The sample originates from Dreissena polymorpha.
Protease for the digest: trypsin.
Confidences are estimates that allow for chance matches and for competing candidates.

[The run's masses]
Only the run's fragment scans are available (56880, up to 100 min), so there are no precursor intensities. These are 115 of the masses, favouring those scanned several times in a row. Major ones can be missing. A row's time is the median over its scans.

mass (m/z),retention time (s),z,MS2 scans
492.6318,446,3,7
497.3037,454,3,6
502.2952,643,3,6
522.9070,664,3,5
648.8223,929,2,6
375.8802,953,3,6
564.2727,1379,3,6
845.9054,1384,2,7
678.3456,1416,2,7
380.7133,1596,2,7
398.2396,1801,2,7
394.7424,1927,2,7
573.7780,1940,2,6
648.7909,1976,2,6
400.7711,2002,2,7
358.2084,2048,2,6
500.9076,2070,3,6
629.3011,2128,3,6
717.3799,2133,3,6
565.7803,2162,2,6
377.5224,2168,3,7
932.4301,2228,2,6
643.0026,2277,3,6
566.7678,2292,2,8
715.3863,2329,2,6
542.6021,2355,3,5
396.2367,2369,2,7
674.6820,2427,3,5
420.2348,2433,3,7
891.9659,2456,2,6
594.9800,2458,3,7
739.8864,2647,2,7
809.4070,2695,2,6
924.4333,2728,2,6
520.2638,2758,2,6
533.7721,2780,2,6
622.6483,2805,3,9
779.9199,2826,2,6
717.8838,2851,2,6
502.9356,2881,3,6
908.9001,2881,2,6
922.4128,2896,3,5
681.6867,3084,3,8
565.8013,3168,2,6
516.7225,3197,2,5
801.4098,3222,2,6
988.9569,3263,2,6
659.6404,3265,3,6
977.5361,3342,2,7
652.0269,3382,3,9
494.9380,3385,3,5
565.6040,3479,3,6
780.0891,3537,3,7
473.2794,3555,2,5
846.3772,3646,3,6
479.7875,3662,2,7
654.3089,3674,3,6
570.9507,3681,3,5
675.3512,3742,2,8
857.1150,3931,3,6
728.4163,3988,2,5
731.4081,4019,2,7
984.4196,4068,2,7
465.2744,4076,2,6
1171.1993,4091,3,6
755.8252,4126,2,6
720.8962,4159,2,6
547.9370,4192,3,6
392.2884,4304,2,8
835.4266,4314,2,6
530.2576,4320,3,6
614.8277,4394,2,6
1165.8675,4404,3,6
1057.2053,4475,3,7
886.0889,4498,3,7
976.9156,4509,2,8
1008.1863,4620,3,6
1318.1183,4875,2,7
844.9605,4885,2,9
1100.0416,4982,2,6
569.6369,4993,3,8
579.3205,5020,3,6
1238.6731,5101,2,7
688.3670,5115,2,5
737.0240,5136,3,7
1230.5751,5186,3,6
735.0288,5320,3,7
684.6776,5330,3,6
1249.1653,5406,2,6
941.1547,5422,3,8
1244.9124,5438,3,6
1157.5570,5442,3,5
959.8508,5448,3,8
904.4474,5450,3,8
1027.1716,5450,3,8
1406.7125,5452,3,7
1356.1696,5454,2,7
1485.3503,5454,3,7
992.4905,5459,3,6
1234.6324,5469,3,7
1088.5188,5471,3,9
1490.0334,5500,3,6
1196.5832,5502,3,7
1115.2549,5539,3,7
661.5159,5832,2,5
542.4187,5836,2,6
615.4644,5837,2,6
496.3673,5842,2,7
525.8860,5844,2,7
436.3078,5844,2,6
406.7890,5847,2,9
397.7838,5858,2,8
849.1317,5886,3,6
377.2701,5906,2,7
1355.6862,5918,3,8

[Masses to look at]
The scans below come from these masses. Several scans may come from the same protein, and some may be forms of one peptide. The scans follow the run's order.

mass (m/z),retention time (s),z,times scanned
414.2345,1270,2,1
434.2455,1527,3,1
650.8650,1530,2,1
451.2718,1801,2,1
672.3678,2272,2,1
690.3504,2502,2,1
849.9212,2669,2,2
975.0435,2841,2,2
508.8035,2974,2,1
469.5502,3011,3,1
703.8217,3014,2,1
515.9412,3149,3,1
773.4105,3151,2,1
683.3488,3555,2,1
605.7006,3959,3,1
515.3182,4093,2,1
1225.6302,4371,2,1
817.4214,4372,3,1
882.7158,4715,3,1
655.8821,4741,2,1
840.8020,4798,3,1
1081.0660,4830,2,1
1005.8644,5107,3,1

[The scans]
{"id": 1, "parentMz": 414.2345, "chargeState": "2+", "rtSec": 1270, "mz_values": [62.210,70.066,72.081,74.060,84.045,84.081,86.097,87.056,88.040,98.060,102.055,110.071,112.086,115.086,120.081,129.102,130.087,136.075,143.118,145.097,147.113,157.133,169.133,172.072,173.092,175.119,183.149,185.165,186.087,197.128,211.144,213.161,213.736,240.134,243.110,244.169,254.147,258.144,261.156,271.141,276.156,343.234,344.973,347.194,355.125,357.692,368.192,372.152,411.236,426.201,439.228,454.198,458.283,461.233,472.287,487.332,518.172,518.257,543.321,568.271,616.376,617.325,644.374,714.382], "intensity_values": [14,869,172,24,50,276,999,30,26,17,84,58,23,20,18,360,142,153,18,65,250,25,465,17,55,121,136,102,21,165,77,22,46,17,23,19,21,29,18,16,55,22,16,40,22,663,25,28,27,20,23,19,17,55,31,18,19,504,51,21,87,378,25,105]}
Putative peptide: LPVGNAEK
Posterior probability: 99%
Alternatives: n/a
From: Dolichyl-diphosphooligosaccharide--protein glycosyltransferase subunit 2 (DPMN_069810, A0A9D3YZQ2)
Explained peaks: 70.07 = Imm-P, 72.08 = Imm-V, 84.05 = Imm-E-H2O, 84.08 = Imm-K-NH3, 86.10 = Imm-L/I, 87.06 = Imm-N, 102.06 = Imm-E, 129.10 = y1-H2O, 130.09 = y1-NH3, 147.11 = y1, 169.13 = int. PV-CO, 172.07 = int. GN, 183.15 = a2, 186.09 = int. NA, 197.13 = int. PV, 211.14 = b2, 243.11 = int. GNA, 258.14 = y2-H2O, 271.14 = int. VGN, 276.16 = y2, 347.19 = y3, 357.69 = y7^2, 368.19 = int. PVGN, 372.15 = int. GNAE, 439.23 = int. PVGNA, 461.23 = y4, 518.26 = y5, 568.27 = int. PVGNAE, 617.33 = y6, 714.38 = y7

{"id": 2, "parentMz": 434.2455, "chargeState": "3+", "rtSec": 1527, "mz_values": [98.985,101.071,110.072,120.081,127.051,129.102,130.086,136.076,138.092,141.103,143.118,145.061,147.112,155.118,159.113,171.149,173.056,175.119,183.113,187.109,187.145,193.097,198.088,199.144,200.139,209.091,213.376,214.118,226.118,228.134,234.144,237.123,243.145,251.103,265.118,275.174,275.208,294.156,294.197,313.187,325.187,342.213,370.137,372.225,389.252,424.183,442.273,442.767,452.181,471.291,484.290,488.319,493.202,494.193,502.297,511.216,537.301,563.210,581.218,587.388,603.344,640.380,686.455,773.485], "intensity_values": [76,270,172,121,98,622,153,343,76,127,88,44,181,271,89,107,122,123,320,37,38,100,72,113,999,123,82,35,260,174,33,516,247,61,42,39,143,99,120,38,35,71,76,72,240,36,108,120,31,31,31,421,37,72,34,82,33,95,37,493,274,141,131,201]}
Putative peptide: NLGDQSVVVNKK
Posterior probability: 99%
Alternatives: n/a
From: Dolichyl-diphosphooligosaccharide--protein glycosyltransferase subunit 2 (DPMN_069810, A0A9D3YZQ2)
Explained peaks: 101.07 = Imm-Q, 129.10 = y1-H2O, 130.09 = y1-NH3, 147.11 = y1, 200.14 = a2, 228.13 = b2, 275.21 = y2, 294.20 = y5^2, 313.19 = int. VVN, 342.21 = int. VNK, 372.23 = y3-NH3, 389.25 = y3, 442.27 = y8-H2O^2, 442.77 = y8-NH3^2, 471.29 = y4-NH3, 488.32 = y4, 511.22 = b5-NH3, 537.30 = y10^2, 587.39 = y5, 686.46 = y6, 773.49 = y7

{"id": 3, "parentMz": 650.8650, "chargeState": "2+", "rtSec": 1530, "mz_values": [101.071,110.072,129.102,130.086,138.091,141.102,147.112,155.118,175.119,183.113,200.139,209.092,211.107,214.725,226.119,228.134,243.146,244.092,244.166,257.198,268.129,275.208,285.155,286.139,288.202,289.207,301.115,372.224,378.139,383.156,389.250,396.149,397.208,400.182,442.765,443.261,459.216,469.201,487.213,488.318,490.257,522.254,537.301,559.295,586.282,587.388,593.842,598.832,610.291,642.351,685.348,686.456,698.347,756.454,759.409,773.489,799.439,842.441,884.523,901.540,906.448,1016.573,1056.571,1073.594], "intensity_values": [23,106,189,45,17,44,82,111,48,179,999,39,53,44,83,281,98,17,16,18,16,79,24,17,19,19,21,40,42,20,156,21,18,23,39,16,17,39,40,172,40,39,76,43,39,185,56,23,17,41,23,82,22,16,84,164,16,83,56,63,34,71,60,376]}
Same neutral mass as scan 2, in a different charge state and at about the same time. Recurring here: that scan's y1, y2, y3, y4, y5, y6, y7 and y10^2.
Putative peptide: NLGDQSVVVNKK
Posterior probability: 99%
Alternatives: n/a
From: Dolichyl-diphosphooligosaccharide--protein glycosyltransferase subunit 2 (DPMN_069810, A0A9D3YZQ2)
Explained peaks: 101.07 = Imm-Q, 129.10 = y1-H2O, 130.09 = y1-NH3, 147.11 = y1, 200.14 = a2, 211.11 = b2-NH3, 228.13 = b2, 243.15 = int. NK, 244.09 = int. DQ, 257.20 = y2-H2O, 268.13 = b3-NH3, 275.21 = y2, 285.16 = b3, 286.14 = int. LGD, 301.12 = int. GDQ, 372.22 = y3-NH3, 383.16 = b4-NH3, 389.25 = y3, 400.18 = b4, 442.77 = y8-NH3^2, 488.32 = y4, 537.30 = y10^2, 587.39 = y5, 593.84 = y11^2, 642.35 = precursor-NH3^2, 686.46 = y6, 756.45 = y7-NH3, 773.49 = y7, 884.52 = y8-NH3, 901.54 = y8, 1016.57 = y9, 1056.57 = y10-NH3, 1073.59 = y10

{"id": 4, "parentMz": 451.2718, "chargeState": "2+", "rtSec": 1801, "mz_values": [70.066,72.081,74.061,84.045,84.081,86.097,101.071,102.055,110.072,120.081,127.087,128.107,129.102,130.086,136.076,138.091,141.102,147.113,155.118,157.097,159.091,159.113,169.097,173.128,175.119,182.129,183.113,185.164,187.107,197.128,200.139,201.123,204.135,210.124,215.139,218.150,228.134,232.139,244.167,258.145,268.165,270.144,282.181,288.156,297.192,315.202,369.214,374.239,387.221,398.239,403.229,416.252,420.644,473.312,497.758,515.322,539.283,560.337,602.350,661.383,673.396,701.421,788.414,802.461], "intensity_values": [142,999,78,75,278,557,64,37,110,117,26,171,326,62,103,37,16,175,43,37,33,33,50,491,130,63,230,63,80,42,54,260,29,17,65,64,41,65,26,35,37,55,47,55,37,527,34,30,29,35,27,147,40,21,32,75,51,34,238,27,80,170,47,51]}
Putative peptide: VTVSVTPAK
Posterior probability: 99%
Alternatives: n/a
From: Dolichyl-diphosphooligosaccharide--protein glycosyltransferase subunit 2 (DPMN_069810, A0A9D3YZQ2)
Explained peaks: 70.07 = Imm-P, 72.08 = Imm-V, 74.06 = Imm-T, 84.08 = Imm-K-NH3, 129.10 = y1-H2O, 130.09 = y1-NH3, 141.10 = int. PA-CO, 147.11 = y1, 159.11 = int. VS-CO, 169.10 = int. PA, 173.13 = a2, 183.11 = b2-H2O, 187.11 = int. VS, 200.14 = y2-H2O, 201.12 = b2, 218.15 = y2, 270.14 = int. TPA, 282.18 = b3-H2O, 288.16 = int. TVS, 297.19 = y3-H2O, 315.20 = y3, 369.21 = b4-H2O, 387.22 = b4, 398.24 = y4-H2O, 416.25 = y4, 515.32 = y5, 602.35 = y6, 701.42 = y7, 802.46 = y8

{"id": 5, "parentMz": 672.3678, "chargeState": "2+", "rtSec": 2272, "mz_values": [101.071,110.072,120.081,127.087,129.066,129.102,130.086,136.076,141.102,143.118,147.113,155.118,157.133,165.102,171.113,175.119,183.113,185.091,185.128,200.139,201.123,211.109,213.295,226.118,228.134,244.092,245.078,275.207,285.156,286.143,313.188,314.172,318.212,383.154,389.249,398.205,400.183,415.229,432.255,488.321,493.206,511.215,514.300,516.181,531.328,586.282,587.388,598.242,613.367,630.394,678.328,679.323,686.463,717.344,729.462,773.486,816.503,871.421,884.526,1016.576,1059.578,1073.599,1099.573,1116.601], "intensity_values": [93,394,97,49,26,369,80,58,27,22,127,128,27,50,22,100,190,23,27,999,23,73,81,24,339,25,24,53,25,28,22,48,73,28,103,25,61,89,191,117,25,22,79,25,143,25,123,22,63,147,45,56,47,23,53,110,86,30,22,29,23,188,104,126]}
Against scan 3, the neutral mass is about 43.01 Da heavier. The peaks in common include scan 3's b2, b3, b4 and y1. Shifted by that mass: that scan's y2 to 318.21, y3 to 432.26, y4 to 531.33, y5 to 630.39, y6 to 729.46.
Putative peptide: NLGDQSVVVNK[Carbamyl]K
Posterior probability: 90%
Alternatives: n/a
From: Dolichyl-diphosphooligosaccharide--protein glycosyltransferase subunit 2 (DPMN_069810, A0A9D3YZQ2)
Explained peaks: 101.07 = Imm-Q, 129.10 = y1-H2O, 130.09 = y1-NH3, 143.12 = int. LG-CO, 147.11 = y1, 171.11 = int. LG, 200.14 = a2, 211.11 = b2-NH3, 228.13 = b2, 244.09 = int. DQ, 285.16 = b3, 313.19 = int. VVN, 318.21 = y2, 383.15 = b4-NH3, 400.18 = b4, 415.23 = y3-NH3, 432.26 = y3, 511.22 = b5-NH3, 514.30 = y4-NH3, 531.33 = y4, 598.24 = b6-NH3, 613.37 = y5-NH3, 630.39 = y5, 729.46 = y6, 816.50 = y7, 1059.58 = y9, 1099.57 = y10-NH3, 1116.60 = y10

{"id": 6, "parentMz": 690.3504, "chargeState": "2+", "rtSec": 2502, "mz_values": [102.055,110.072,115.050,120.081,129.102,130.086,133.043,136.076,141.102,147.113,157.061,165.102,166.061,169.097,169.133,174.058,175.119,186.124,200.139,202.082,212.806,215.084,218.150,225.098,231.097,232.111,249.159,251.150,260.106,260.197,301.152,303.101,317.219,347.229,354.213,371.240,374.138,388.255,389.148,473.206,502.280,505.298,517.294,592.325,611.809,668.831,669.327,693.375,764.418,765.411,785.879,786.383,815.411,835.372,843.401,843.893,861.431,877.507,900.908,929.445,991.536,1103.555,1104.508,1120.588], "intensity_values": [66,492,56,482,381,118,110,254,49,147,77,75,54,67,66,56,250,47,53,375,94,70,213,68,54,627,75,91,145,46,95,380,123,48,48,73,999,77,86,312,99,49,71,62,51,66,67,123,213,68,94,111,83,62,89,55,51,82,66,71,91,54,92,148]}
Putative peptide: C[Carbamidomethyl]VENLATSSASLK
Posterior probability: 90%
Alternatives: n/a
From: GPI transamidase component PIG-S (DPMN_167183, A0A9D4F096)
Explained peaks: 102.06 = Imm-E, 129.10 = y1-H2O, 130.09 = y1-NH3, 133.04 = a1, 147.11 = y1, 232.11 = a2, 260.11 = b2, 260.20 = y2, 347.23 = y3, 389.15 = b3, 505.30 = y5, 592.33 = y6, 693.38 = y7, 764.42 = y8, 877.51 = y9, 991.54 = y10, 1103.56 = y11-NH3, 1120.59 = y11

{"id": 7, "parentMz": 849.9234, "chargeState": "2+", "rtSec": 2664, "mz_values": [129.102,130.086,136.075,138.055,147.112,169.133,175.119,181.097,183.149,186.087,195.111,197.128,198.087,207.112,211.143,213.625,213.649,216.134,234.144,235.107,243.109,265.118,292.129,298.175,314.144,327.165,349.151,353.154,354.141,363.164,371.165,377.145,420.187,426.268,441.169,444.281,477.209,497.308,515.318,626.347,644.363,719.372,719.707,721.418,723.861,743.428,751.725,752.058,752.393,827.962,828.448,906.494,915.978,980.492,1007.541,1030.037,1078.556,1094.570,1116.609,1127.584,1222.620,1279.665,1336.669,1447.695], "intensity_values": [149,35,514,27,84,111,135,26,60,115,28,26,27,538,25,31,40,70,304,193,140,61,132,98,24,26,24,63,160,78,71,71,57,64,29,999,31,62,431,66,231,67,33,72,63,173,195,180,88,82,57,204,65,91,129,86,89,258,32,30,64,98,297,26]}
Putative peptide: AYQGGQSTYVEAPLSK
Posterior probability: 99%
Alternatives: n/a
From: Glycosyl hydrolase family 31 C-terminal domain-containing protein (DPMN_094358, A0A9D4L5C8)
Explained peaks: 129.10 = y1-H2O, 130.09 = y1-NH3, 136.08 = Imm-Y, 147.11 = y1, 183.15 = int. PL-CO, 186.09 = int. QG, 207.11 = a2, 211.14 = int. PL, 216.13 = y2-H2O, 234.14 = y2, 235.11 = b2, 243.11 = int. QGG, 265.12 = int. TY, 292.13 = int. YQ, 298.18 = int. PLS, 349.15 = int. YQG, 363.16 = b3, 371.17 = int. QGGQ, 420.19 = b4, 426.27 = y4-H2O, 444.28 = y4, 477.21 = b5, 497.31 = y5-H2O, 515.32 = y5, 626.35 = y6-H2O, 644.36 = y6, 723.86 = y14-H2O^2, 743.43 = y7, 906.49 = y8, 1007.54 = y9, 1094.57 = y10, 1222.62 = y11, 1336.67 = y13, 1447.70 = b14-H2O

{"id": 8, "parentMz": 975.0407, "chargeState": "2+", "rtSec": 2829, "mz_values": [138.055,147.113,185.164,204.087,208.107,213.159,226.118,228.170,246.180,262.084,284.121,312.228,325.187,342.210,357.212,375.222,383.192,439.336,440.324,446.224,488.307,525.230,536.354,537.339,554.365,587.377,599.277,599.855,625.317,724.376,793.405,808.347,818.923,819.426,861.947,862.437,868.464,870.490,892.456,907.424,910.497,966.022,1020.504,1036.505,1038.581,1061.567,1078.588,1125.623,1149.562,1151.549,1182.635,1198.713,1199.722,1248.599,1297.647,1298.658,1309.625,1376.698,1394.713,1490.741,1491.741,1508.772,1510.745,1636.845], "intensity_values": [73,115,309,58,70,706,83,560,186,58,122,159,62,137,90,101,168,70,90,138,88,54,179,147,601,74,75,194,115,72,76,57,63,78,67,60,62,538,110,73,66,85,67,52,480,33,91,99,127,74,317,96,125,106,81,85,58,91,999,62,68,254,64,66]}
Putative peptide: VIVKNPDGSPAPGEVIEVK isolated at M+1
Posterior probability: 90%
Alternatives: n/a
From: Alpha-2-macroglobulin (DPMN_107739, A0A9D4K7I7)
Explained peaks: 147.11 = y1, 185.16 = a2, 213.16 = b2, 226.12 = int. APG, 228.17 = y2-H2O, 246.18 = y2, 312.23 = b3, 342.21 = int. VKN, 357.21 = y3-H2O, 375.22 = y3, 383.19 = int. PGEV, 440.32 = b4, 488.31 = y4, 525.23 = int. PDGSPA, 536.35 = b5-H2O, 537.34 = b5-NH3, 554.37 = b5, 587.38 = y5, 625.32 = int. PGEVIE, 818.92 = y16^2, 819.43 = y16^2 M+1, 868.46 = y17^2, 870.49 = y8, 910.50 = b9, 966.02 = precursor-NH3^2, 1038.58 = y10, 1061.57 = b11-NH3, 1078.59 = b11, 1125.62 = y11, 1182.64 = y12, 1376.70 = y14-H2O, 1394.71 = y14, 1490.74 = y15-H2O, 1491.74 = y15-NH3, 1636.85 = y16

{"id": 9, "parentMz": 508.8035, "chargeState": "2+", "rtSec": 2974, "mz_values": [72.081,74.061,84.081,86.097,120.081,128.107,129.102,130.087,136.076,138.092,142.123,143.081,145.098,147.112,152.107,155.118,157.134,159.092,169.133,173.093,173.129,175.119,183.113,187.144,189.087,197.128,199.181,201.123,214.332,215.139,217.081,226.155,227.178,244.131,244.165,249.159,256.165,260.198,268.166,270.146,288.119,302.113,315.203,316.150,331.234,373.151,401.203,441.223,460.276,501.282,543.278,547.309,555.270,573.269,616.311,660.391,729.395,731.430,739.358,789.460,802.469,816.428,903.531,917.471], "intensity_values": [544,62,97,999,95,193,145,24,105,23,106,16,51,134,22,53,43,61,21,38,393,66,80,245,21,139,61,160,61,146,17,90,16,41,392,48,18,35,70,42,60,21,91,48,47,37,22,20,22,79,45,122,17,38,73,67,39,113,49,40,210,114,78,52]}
Putative peptide: ITAALSEALK
Posterior probability: 99%
Alternatives: n/a
From: Dolichyl-diphosphooligosaccharide--protein glycosyltransferase subunit 2 (DPMN_069810, A0A9D3YZQ2)
Explained peaks: 74.06 = Imm-T, 84.08 = Imm-K-NH3, 86.10 = Imm-L/I, 129.10 = y1-H2O, 130.09 = y1-NH3, 147.11 = y1, 187.14 = a2, 197.13 = b2-H2O, 215.14 = b2, 244.13 = int. TAA, 256.17 = int. AAL, 260.20 = y2, 268.17 = b3-H2O, 288.12 = int. SEA, 331.23 = y3, 401.20 = int. ALSE, 460.28 = y4, 547.31 = y5, 660.39 = y6, 731.43 = y7, 802.47 = y8
Likely co-fragmented peptide: VTSIDWAPK [z=2] - 201.12 = b2, 244.17 = y2, 315.20 = y3, 501.28 = y4, 616.31 = y5, 729.40 = y6, 816.43 = y7, 917.47 = y8

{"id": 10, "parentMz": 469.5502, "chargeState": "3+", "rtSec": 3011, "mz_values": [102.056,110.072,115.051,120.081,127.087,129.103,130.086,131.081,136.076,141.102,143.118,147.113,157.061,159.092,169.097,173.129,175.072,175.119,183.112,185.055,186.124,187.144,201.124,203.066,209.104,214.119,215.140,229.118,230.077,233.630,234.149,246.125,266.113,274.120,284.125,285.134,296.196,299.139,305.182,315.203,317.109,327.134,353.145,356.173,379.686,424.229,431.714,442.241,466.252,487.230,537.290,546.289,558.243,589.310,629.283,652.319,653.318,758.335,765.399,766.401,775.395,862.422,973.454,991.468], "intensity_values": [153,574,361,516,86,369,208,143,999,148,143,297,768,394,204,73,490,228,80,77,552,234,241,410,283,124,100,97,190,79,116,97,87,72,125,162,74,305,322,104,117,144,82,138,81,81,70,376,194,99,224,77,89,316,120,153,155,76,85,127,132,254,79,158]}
Putative peptide: SDNVESWFHASK
Posterior probability: 99%
Alternatives: n/a
From: Dolichyl-diphosphooligosaccharide--protein glycosyltransferase subunit 2 (DPMN_069810, A0A9D3YZQ2)
Explained peaks: 102.06 = Imm-E, 110.07 = Imm-H, 120.08 = Imm-F, 129.10 = y1-H2O, 130.09 = y1-NH3, 147.11 = y1, 159.09 = Imm-W, 175.07 = a2, 185.06 = b2-H2O, 203.07 = b2, 305.18 = y3, 317.11 = b3, 356.17 = int. FHA, 379.69 = y6-NH3^2, 424.23 = y4-H2O, 431.71 = y7^2, 442.24 = y4, 487.23 = y8-H2O^2, 558.24 = int. SWFH, 589.31 = y5, 775.40 = y6, 862.42 = y7, 973.45 = y8-H2O, 991.47 = y8
Likely co-fragmented peptide: YYVTIIDAPGHR [z=3] - 175.12 = y1, 327.13 = b2, 466.25 = y4, 537.29 = y5, 652.32 = y6, 765.40 = y7

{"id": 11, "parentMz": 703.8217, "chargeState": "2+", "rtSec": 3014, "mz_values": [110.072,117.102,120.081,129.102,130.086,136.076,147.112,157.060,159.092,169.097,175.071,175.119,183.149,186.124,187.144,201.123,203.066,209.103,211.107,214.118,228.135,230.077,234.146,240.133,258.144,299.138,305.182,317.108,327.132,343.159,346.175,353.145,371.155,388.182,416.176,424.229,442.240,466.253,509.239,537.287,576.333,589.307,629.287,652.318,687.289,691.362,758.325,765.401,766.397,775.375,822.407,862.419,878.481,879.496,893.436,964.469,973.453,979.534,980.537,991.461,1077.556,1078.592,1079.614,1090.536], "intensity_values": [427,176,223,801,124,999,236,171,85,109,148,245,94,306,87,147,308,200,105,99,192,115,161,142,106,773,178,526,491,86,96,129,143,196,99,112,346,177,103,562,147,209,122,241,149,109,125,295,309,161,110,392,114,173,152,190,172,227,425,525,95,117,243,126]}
The same neutral mass as scan 10, at another charge and at about the same time. Shared peaks include that scan's b2, b3, y1, y3, y4, y5, y7 and y8.
Putative peptide: SDNVESWFHASK
Posterior probability: 99%
Alternatives: n/a
From: Dolichyl-diphosphooligosaccharide--protein glycosyltransferase subunit 2 (DPMN_069810, A0A9D3YZQ2)
Explained peaks: 110.07 = Imm-H, 120.08 = Imm-F, 129.10 = y1-H2O, 130.09 = y1-NH3, 147.11 = y1, 159.09 = Imm-W, 175.07 = a2, 203.07 = b2, 234.15 = y2, 305.18 = y3, 317.11 = b3, 343.16 = int. NVE, 388.18 = a4, 416.18 = b4, 424.23 = y4-H2O, 442.24 = y4, 589.31 = y5, 862.42 = y7, 973.45 = y8-H2O, 991.46 = y8, 1090.54 = y9
Likely co-fragmented peptide: YYVTIIDAPGHR [z=2] - 175.12 = y1, 327.13 = b2, 466.25 = y4, 537.29 = y5, 652.32 = y6, 765.40 = y7, 878.48 = y8, 979.53 = y9, 1078.59 = y10

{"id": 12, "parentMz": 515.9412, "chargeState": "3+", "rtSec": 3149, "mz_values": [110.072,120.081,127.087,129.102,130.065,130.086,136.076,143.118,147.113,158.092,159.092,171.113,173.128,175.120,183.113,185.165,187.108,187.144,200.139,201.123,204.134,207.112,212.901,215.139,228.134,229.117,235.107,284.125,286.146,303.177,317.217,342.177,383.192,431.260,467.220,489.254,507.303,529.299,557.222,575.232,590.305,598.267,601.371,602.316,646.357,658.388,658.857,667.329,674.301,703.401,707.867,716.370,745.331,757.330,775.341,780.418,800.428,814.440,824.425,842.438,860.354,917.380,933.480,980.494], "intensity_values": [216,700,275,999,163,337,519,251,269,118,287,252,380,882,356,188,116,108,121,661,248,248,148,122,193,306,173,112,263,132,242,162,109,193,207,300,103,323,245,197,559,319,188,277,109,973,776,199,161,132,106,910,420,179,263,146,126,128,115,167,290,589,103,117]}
Putative peptide: SLKDDDTLGGLNLGK
Posterior probability: 99%
Alternatives: n/a
From: very-long-chain enoyl-CoA reductase (DPMN_174952, A0A9D4E6Y3)
Explained peaks: 129.10 = y1-H2O, 130.09 = y1-NH3, 147.11 = y1, 173.13 = a2, 183.11 = b2-H2O, 187.11 = y2-NH3, 201.12 = b2, 204.13 = y2, 228.13 = int. LGG, 317.22 = y3, 342.18 = int. GGLN, 431.26 = y4, 601.37 = y6, 658.39 = y7, 674.30 = b6, 757.33 = b7-H2O, 775.34 = b7

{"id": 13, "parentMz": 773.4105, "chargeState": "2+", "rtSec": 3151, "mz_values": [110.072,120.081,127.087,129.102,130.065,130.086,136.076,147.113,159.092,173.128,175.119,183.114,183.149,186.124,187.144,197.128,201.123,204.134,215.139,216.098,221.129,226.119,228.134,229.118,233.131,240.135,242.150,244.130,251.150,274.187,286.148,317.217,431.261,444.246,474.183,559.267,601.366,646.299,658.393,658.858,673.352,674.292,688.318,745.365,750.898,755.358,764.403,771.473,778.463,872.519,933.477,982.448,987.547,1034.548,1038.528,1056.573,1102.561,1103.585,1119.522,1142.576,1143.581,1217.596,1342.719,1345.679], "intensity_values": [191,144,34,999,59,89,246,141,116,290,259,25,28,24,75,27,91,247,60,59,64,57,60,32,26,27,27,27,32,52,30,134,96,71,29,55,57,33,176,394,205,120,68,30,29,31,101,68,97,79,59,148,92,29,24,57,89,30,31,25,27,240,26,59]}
The same neutral mass as scan 12, in a different charge state and at about the same time. The peaks in common include scan 12's b2, b6, y1, y2, y3, y4, y6 and y7.
Putative peptide: SLKDDDTLGGLNLGK
Posterior probability: 99%
Alternatives: n/a
From: very-long-chain enoyl-CoA reductase (DPMN_174952, A0A9D4E6Y3)
Explained peaks: 129.10 = y1-H2O, 130.09 = y1-NH3, 147.11 = y1, 173.13 = a2, 183.11 = b2-H2O, 186.12 = y2-H2O, 201.12 = b2, 204.13 = y2, 228.13 = int. LGG, 317.22 = y3, 431.26 = y4, 444.25 = b4, 474.18 = int. KDDD, 559.27 = b5, 601.37 = y6, 646.30 = a6, 658.39 = y7, 673.35 = y13^2, 674.29 = b6, 764.40 = precursor-H2O^2, 771.47 = y8, 872.52 = y9, 987.55 = y10, 1102.56 = y11, 1217.60 = y12, 1345.68 = y13

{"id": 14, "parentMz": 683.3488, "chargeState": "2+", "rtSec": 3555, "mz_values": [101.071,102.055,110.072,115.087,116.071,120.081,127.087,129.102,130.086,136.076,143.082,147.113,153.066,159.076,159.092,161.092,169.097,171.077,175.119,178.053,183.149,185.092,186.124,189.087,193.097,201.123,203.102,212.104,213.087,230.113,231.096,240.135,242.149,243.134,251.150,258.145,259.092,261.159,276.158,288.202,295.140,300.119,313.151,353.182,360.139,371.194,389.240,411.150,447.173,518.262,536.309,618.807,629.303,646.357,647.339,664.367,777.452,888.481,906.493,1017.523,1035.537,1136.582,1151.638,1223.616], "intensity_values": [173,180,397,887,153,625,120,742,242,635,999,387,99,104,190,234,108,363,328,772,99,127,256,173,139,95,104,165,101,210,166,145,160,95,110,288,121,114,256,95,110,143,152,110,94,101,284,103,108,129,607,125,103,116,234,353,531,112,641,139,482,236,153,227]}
Putative peptide: AASTEELQFLEK
Posterior probability: 99%
Alternatives: n/a
From: GPI transamidase component PIG-S (DPMN_167183, A0A9D4F096)
Explained peaks: 101.07 = Imm-Q, 102.06 = Imm-E, 115.09 = a2, 120.08 = Imm-F, 129.10 = y1-H2O, 130.09 = y1-NH3, 143.08 = b2, 147.11 = y1, 159.08 = int. AS, 161.09 = int. ST-CO, 171.08 = int. ST-H2O, 189.09 = int. ST, 203.10 = int. TE-CO, 212.10 = b3-H2O, 213.09 = int. TE-H2O, 230.11 = b3, 231.10 = int. TE, 242.15 = int. LQ, 243.13 = int. EL, 258.15 = y2-H2O, 259.09 = int. EE, 261.16 = int. FL, 276.16 = y2, 313.15 = b4-H2O, 353.18 = int. ELQ-H2O, 360.14 = int. TEE, 371.19 = int. ELQ, 389.24 = y3, 447.17 = int. STEE, 518.26 = int. ELQF, 536.31 = y4, 646.36 = y5-H2O, 647.34 = y5-NH3, 664.37 = y5, 777.45 = y6, 888.48 = y7-H2O, 906.49 = y7, 1017.52 = y8-H2O, 1035.54 = y8, 1136.58 = y9, 1223.62 = y10

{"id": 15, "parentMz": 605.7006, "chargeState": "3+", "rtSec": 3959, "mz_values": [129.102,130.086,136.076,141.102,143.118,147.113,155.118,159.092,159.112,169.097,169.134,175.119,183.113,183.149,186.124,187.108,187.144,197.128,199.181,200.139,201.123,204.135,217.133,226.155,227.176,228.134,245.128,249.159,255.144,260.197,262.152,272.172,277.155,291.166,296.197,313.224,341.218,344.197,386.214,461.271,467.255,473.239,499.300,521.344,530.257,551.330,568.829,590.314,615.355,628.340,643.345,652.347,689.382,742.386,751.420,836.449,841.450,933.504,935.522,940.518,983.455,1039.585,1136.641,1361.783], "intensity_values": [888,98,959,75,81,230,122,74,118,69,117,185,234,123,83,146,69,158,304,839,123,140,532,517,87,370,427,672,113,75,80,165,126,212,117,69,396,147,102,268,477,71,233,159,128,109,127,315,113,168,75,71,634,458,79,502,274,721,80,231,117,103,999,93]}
Putative peptide: NLLIPKPVVVNELNPR
Posterior probability: 99%
Alternatives: n/a
From: Uncharacterized protein (DPMN_003928, A0A9D4MQT7)
Explained peaks: 175.12 = y1, 200.14 = a2, 228.13 = b2, 255.14 = y2-NH3, 272.17 = y2, 296.20 = int. PVV, 313.22 = a3, 341.22 = b3, 386.21 = y3, 499.30 = y4, 521.34 = int. PKPVV, 568.83 = y10^2, 628.34 = y5, 742.39 = y6, 841.45 = y7, 940.52 = y8, 1039.59 = y9, 1136.64 = y10, 1361.78 = y12
Likely co-fragmented peptide: IYPFVEGISGK [z=2] - 147.11 = y1, 204.14 = y2, 277.16 = b2, 291.17 = y3, 461.27 = y5, 590.31 = y6, 689.38 = y7, 836.45 = y8, 933.50 = y9

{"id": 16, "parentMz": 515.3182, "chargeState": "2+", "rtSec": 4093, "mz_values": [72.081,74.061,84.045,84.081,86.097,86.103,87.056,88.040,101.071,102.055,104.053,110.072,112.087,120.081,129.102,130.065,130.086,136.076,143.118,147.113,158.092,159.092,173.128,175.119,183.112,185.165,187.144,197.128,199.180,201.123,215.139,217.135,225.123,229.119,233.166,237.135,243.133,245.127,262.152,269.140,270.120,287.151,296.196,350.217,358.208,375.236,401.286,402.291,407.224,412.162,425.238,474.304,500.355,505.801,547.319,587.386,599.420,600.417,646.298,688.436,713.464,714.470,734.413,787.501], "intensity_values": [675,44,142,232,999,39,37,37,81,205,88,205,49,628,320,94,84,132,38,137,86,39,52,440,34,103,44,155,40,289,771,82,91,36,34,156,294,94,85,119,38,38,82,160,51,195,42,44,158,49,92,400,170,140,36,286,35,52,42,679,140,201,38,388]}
Putative peptide: ELVTLVLSR
Posterior probability: 99%
Alternatives: n/a
From: AP complex subunit sigma (DPMN_137160, A0A9D4G7B2)
Explained peaks: 72.08 = Imm-V, 74.06 = Imm-T, 84.05 = Imm-E-H2O, 86.10 = Imm-L/I, 102.06 = a1, 112.09 = Imm-R-NH3, 158.09 = y1-NH3, 173.13 = int. VT-CO, 175.12 = y1, 183.11 = int. VT-H2O, 201.12 = int. VT, 215.14 = a2, 225.12 = b2-H2O, 243.13 = b2, 245.13 = y2-NH3, 262.15 = y2, 358.21 = y3-NH3, 375.24 = y3, 425.24 = b4-H2O, 474.30 = y4, 587.39 = y5, 688.44 = y6, 787.50 = y7

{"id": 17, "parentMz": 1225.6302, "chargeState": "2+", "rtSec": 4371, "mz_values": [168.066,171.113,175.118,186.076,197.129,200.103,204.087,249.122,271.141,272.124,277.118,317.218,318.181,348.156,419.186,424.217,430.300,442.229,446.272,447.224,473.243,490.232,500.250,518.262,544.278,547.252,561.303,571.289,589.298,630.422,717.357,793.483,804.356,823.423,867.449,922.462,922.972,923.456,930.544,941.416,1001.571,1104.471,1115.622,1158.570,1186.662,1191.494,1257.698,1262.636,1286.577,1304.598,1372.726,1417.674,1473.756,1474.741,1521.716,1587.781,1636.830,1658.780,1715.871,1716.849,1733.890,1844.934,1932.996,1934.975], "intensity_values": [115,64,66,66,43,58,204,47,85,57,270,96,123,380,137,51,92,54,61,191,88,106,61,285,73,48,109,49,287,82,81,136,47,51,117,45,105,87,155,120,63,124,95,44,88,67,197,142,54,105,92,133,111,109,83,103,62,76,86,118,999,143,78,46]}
Putative peptide: AVFEAAQPYTDAANAHYSILGLK
Posterior probability: 90%
Alternatives: n/a
From: Dolichyl-diphosphooligosaccharide--protein glycosyltransferase subunit 2 (DPMN_069810, A0A9D3YZQ2)
Explained peaks: 171.11 = b2, 200.10 = int. AQ, 249.12 = int. FE-CO, 271.14 = int. AAQ, 272.12 = int. EAA, 277.12 = int. FE, 317.22 = y3, 318.18 = b3, 348.16 = int. FEA, 430.30 = y4, 447.22 = b4, 490.23 = int. QPYT, 500.25 = b5-H2O, 518.26 = b5, 561.30 = a6, 571.29 = b6-H2O, 589.30 = b6, 630.42 = y6, 717.36 = b7, 793.48 = y7, 867.45 = y16^2, 922.46 = y17-H2O^2, 922.97 = y17-NH3^2, 930.54 = y8, 1001.57 = y9, 1115.62 = y10, 1186.66 = y11, 1257.70 = y12, 1372.73 = y13, 1473.76 = y14, 1636.83 = y15, 1715.87 = y16-H2O, 1716.85 = y16-NH3, 1733.89 = y16, 1844.93 = y17-NH3, 1933.00 = y18

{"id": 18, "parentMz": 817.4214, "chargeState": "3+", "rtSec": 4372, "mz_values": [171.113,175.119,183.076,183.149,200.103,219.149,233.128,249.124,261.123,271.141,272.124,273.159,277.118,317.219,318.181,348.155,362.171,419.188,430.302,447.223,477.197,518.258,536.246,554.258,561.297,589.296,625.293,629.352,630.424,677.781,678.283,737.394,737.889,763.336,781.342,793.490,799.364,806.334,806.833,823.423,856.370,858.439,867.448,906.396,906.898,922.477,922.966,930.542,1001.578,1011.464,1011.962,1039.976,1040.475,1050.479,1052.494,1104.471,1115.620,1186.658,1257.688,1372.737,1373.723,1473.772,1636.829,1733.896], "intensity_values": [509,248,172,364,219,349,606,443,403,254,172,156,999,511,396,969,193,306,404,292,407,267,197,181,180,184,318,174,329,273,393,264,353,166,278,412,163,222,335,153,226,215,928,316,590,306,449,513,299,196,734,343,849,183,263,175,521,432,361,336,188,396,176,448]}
Same neutral mass as scan 17, at another charge and at about the same time. Recurring here: scan 17's y10, y11, y12, y13, y14, y15, y16 and y16^2.
Putative peptide: AVFEAAQPYTDAANAHYSILGLK
Posterior probability: 90%
Alternatives: n/a
From: Dolichyl-diphosphooligosaccharide--protein glycosyltransferase subunit 2 (DPMN_069810, A0A9D3YZQ2)
Explained peaks: 171.11 = b2, 200.10 = int. AQ, 233.13 = int. PY-CO, 249.12 = int. FE-CO, 261.12 = int. PY, 271.14 = int. AAQ, 272.12 = int. EAA, 277.12 = int. FE, 317.22 = y3, 318.18 = b3, 348.16 = int. FEA, 362.17 = int. PYT, 430.30 = y4, 447.22 = b4, 477.20 = int. PYTD, 518.26 = b5, 589.30 = b6, 629.35 = y12^2, 630.42 = y6, 737.39 = y14^2, 737.89 = y14^2 M+1, 793.49 = y7, 858.44 = y16-H2O^2, 867.45 = y16^2, 922.48 = y17-H2O^2, 922.97 = y17-NH3^2, 930.54 = y8, 1001.58 = y9, 1115.62 = y10, 1186.66 = y11, 1257.69 = y12, 1372.74 = y13, 1473.77 = y14, 1636.83 = y15, 1733.90 = y16

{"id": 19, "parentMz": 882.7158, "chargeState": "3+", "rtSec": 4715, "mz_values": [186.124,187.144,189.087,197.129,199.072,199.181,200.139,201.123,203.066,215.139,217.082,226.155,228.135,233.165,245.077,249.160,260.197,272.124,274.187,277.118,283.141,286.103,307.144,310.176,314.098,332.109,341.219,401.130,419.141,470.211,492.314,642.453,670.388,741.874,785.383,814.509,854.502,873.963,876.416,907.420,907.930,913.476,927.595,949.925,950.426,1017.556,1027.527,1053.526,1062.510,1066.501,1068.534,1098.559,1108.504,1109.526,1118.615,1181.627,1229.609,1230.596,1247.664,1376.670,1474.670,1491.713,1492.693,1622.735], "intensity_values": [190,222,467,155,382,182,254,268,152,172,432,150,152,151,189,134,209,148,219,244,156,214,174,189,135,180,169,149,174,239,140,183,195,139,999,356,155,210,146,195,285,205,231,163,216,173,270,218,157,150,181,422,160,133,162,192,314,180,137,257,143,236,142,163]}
Putative peptide: DTSDESLFEMDFMANKPSSGFYK
Posterior probability: 99%
Alternatives: n/a
From: Dolichyl-diphosphooligosaccharide--protein glycosyltransferase subunit 2 (DPMN_069810, A0A9D3YZQ2)
Explained peaks: 189.09 = a2, 199.07 = b2-H2O, 217.08 = b2, 272.12 = int. PSS, 286.10 = b3-H2O, 310.18 = y2, 314.10 = int. SDE-H2O, 332.11 = int. SDE, 401.13 = b4-H2O, 419.14 = b4, 785.38 = y7, 913.48 = y8, 949.93 = y16^2, 950.43 = y16^2 M+1, 1027.53 = y9, 1098.56 = y10, 1229.61 = y11, 1376.67 = y12, 1474.67 = y13-NH3, 1622.74 = y14

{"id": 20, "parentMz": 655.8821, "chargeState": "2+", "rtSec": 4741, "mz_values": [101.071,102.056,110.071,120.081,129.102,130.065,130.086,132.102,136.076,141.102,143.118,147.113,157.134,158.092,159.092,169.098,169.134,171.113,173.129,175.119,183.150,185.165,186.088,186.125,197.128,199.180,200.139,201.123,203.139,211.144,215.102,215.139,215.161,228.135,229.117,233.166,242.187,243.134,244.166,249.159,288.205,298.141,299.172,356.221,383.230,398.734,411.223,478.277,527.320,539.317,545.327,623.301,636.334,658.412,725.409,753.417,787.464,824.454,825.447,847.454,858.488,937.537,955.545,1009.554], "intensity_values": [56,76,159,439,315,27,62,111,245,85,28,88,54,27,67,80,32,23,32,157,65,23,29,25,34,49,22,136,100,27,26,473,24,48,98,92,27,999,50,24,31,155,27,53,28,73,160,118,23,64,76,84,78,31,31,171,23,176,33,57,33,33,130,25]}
Putative peptide: LELPAELKDVAL
Posterior probability: 99%
Alternatives: n/a
From: Small EDRK-rich factor-like N-terminal domain-containing protein (DPMN_158731, A0A9D4EHW2)
Explained peaks: 102.06 = Imm-E, 132.10 = y1, 203.14 = y2, 215.14 = a2, 243.13 = b2, 298.14 = int. PAE, 356.22 = b3, 411.22 = int. ELPA, 478.28 = y9^2, 527.32 = y5-H2O, 539.32 = int. PAELK, 545.33 = y5, 658.41 = y6, 787.46 = y7, 858.49 = y8, 937.54 = y9-H2O, 955.55 = y9, 1009.55 = b9

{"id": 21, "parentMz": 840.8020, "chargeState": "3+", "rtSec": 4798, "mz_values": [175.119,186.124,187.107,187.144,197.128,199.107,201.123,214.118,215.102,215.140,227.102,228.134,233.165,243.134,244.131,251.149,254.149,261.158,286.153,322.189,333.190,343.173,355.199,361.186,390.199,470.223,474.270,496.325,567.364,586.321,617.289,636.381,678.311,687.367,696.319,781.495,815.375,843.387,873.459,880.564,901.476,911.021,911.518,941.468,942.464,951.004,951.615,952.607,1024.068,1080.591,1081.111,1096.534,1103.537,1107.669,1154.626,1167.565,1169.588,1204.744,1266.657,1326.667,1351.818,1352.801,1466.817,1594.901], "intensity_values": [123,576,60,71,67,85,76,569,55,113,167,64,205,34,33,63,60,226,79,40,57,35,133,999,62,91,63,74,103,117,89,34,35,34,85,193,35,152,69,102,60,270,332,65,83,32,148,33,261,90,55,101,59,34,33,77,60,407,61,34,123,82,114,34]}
Putative peptide: NVFIPEPEKDFPGVAVTIAHLVK
Posterior probability: 99%
Alternatives: n/a
From: GPI transamidase component PIG-S (DPMN_167183, A0A9D4F096)
Explained peaks: 186.12 = a2, 187.14 = int. TI-CO, 197.13 = int. TI-H2O, 199.11 = int. PE-CO, 201.12 = int. VT, 214.12 = b2, 215.14 = int. TI, 227.10 = int. PE, 228.13 = int. GVA, 233.17 = int. FI-CO, 244.13 = int. KD, 251.15 = int. HL, 254.15 = int. PGV, 261.16 = int. FI, 322.19 = int. IAH, 333.19 = a3, 343.17 = b3-H2O, 355.20 = int. PEK, 361.19 = b3, 470.22 = int. PEKD, 474.27 = b4, 496.33 = y4, 567.36 = y5, 696.32 = int. PEPEKD, 781.50 = y7, 880.56 = y8, 911.02 = y17^2, 911.52 = y17^2 M+1, 951.62 = y9, 1024.07 = y19^2, 1080.59 = y20^2, 1107.67 = y11, 1169.59 = b10, 1204.74 = y12, 1351.82 = y13, 1466.82 = y14, 1594.90 = y15

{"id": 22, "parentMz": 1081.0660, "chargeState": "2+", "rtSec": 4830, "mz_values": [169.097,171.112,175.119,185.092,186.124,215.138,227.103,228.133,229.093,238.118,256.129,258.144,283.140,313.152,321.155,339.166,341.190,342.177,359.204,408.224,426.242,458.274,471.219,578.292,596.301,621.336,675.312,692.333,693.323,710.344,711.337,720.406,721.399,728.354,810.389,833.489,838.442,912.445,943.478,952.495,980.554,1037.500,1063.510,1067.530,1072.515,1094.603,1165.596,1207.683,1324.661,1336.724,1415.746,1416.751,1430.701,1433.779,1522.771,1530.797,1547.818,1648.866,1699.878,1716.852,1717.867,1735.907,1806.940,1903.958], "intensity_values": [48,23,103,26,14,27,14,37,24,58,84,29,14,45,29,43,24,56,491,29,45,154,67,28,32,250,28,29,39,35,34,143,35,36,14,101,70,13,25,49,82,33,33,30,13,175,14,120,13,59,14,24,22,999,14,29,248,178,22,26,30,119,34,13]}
Putative peptide: LGSPASTNPELNFLVYVPSR
Posterior probability: 99%
Alternatives: n/a
From: GPI transamidase component PIG-S (DPMN_167183, A0A9D4F096)
Explained peaks: 169.10 = int. PA, 171.11 = b2, 175.12 = y1, 185.09 = int. SP, 227.10 = int. PE, 228.13 = int. LN, 238.12 = int. SPA-H2O, 256.13 = int. SPA, 258.14 = b3, 313.15 = int. TNP, 341.19 = y3-H2O, 342.18 = y3-NH3, 359.20 = y3, 408.22 = b5-H2O, 426.24 = b5, 458.27 = y4, 471.22 = int. PASTN, 596.30 = b7-H2O, 621.34 = y5, 710.34 = b8-H2O, 711.34 = b8-NH3, 720.41 = y6, 728.35 = b8, 833.49 = y7, 943.48 = y17-H2O^2, 952.50 = y17^2, 980.55 = y8, 1067.53 = b11, 1094.60 = y9, 1207.68 = y10, 1336.72 = y11, 1415.75 = y12-H2O, 1416.75 = y12-NH3, 1433.78 = y12, 1522.77 = b15-H2O, 1530.80 = y13-NH3, 1547.82 = y13, 1648.87 = y14, 1717.87 = y15-H2O, 1735.91 = y15, 1806.94 = y16

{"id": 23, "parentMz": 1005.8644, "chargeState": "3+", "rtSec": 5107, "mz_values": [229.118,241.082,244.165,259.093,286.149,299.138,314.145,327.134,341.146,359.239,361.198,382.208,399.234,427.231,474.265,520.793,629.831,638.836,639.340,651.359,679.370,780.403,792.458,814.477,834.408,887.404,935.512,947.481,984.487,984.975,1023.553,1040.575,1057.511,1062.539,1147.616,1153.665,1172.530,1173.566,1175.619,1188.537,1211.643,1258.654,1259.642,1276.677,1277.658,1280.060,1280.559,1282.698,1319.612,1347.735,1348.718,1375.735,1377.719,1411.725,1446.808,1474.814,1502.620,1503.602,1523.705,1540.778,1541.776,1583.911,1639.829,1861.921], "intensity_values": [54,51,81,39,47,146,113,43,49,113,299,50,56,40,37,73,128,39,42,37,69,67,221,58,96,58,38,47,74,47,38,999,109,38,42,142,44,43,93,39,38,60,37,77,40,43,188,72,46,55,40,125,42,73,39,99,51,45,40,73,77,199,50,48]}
Putative peptide: ALYFREPQGLTVVEEEIPENLLDLAR isolated at M+1
Posterior probability: 99%
Alternatives: n/a
From: Tr-type G domain-containing protein (DPMN_134353, A0A9D4JET9)
Explained peaks: 229.12 = int. VE, 241.08 = int. EE-H2O, 259.09 = int. EE, 286.15 = int. RE, 341.15 = int. PEN, 359.24 = y3, 399.23 = y7-NH3^2, 474.27 = y4, 520.79 = y9^2, 629.83 = b11-H2O^2, 638.84 = b11^2, 639.34 = b11^2 M+1, 651.36 = b5, 679.37 = b12-H2O^2, 780.40 = b6, 814.48 = y7, 1023.55 = y9-NH3, 1040.58 = y9, 1062.54 = b9, 1153.67 = y10, 1175.62 = b10, 1258.65 = b11-H2O, 1259.64 = b11-NH3, 1276.68 = b11, 1282.70 = y11, 1347.74 = a12, 1375.74 = b12, 1411.73 = y12, 1446.81 = a13, 1474.81 = b13, 1540.78 = y13, 1541.78 = y13 M+1, 1639.83 = y14, 1861.92 = b16

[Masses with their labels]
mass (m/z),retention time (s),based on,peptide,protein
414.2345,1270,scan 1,LPVGNAEK,Dolichyl-diphosphooligosaccharide--protein glycosyltransferase subunit 2 (A0A9D3YZQ2)
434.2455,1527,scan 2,NLGDQSVVVNKK,Dolichyl-diphosphooligosaccharide--protein glycosyltransferase subunit 2 (A0A9D3YZQ2)
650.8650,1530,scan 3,NLGDQSVVVNKK,Dolichyl-diphosphooligosaccharide--protein glycosyltransferase subunit 2 (A0A9D3YZQ2)
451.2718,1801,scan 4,VTVSVTPAK,Dolichyl-diphosphooligosaccharide--protein glycosyltransferase subunit 2 (A0A9D3YZQ2)
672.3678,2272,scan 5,NLGDQSVVVNK[Carbamyl]K,Dolichyl-diphosphooligosaccharide--protein glycosyltransferase subunit 2 (A0A9D3YZQ2)
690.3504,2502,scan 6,C[Carbamidomethyl]VENLATSSASLK,GPI transamidase component PIG-S (A0A9D4F096)
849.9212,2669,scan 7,AYQGGQSTYVEAPLSK,Glycosyl hydrolase family 31 C-terminal domain-containing protein (A0A9D4L5C8)
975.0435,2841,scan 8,VIVKNPDGSPAPGEVIEVK isolated at M+1,Alpha-2-macroglobulin (A0A9D4K7I7)
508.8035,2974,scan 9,ITAALSEALK,Dolichyl-diphosphooligosaccharide--protein glycosyltransferase subunit 2 (A0A9D3YZQ2)
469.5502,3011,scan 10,SDNVESWFHASK,Dolichyl-diphosphooligosaccharide--protein glycosyltransferase subunit 2 (A0A9D3YZQ2)
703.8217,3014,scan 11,SDNVESWFHASK,Dolichyl-diphosphooligosaccharide--protein glycosyltransferase subunit 2 (A0A9D3YZQ2)
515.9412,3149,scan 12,SLKDDDTLGGLNLGK,very-long-chain enoyl-CoA reductase (A0A9D4E6Y3)
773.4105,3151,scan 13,SLKDDDTLGGLNLGK,very-long-chain enoyl-CoA reductase (A0A9D4E6Y3)
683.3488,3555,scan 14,AASTEELQFLEK,GPI transamidase component PIG-S (A0A9D4F096)
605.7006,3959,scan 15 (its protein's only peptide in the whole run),NLLIPKPVVVNELNPR,Uncharacterized protein (A0A9D4MQT7) (rests on one peptide)
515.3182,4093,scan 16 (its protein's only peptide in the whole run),ELVTLVLSR,AP complex subunit sigma (A0A9D4G7B2) (rests on one peptide)
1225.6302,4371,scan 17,AVFEAAQPYTDAANAHYSILGLK,Dolichyl-diphosphooligosaccharide--protein glycosyltransferase subunit 2 (A0A9D3YZQ2)
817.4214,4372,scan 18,AVFEAAQPYTDAANAHYSILGLK,Dolichyl-diphosphooligosaccharide--protein glycosyltransferase subunit 2 (A0A9D3YZQ2)
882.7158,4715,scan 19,DTSDESLFEMDFMANKPSSGFYK,Dolichyl-diphosphooligosaccharide--protein glycosyltransferase subunit 2 (A0A9D3YZQ2)
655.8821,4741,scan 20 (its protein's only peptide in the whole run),LELPAELKDVAL,Small EDRK-rich factor-like N-terminal domain-containing protein (A0A9D4EHW2) (rests on one peptide)
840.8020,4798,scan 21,NVFIPEPEKDFPGVAVTIAHLVK,GPI transamidase component PIG-S (A0A9D4F096)
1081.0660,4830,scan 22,LGSPASTNPELNFLVYVPSR,GPI transamidase component PIG-S (A0A9D4F096)
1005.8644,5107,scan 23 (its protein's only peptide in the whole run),ALYFREPQGLTVVEEEIPENLLDLAR isolated at M+1,Tr-type G domain-containing protein (A0A9D4JET9) (rests on one peptide)

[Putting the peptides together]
- Scans 1, 2, 3, 4, 5, 9, 10, 11, 17, 18 and 19: 7 peptides of Dolichyl-diphosphooligosaccharide--protein glycosyltransferase subunit 2 (DPMN_069810, A0A9D3YZQ2). These scans cover residues 36-58, 80-91, 101-108, 142-151, 309-320 and 324-355 of its 501 residues.
- Scans 6, 14, 21 and 22: 4 peptides of GPI transamidase component PIG-S (DPMN_167183, A0A9D4F096). These scans cover residues 103-114, 160-182, 302-321 and 419-431 of its 541 residues.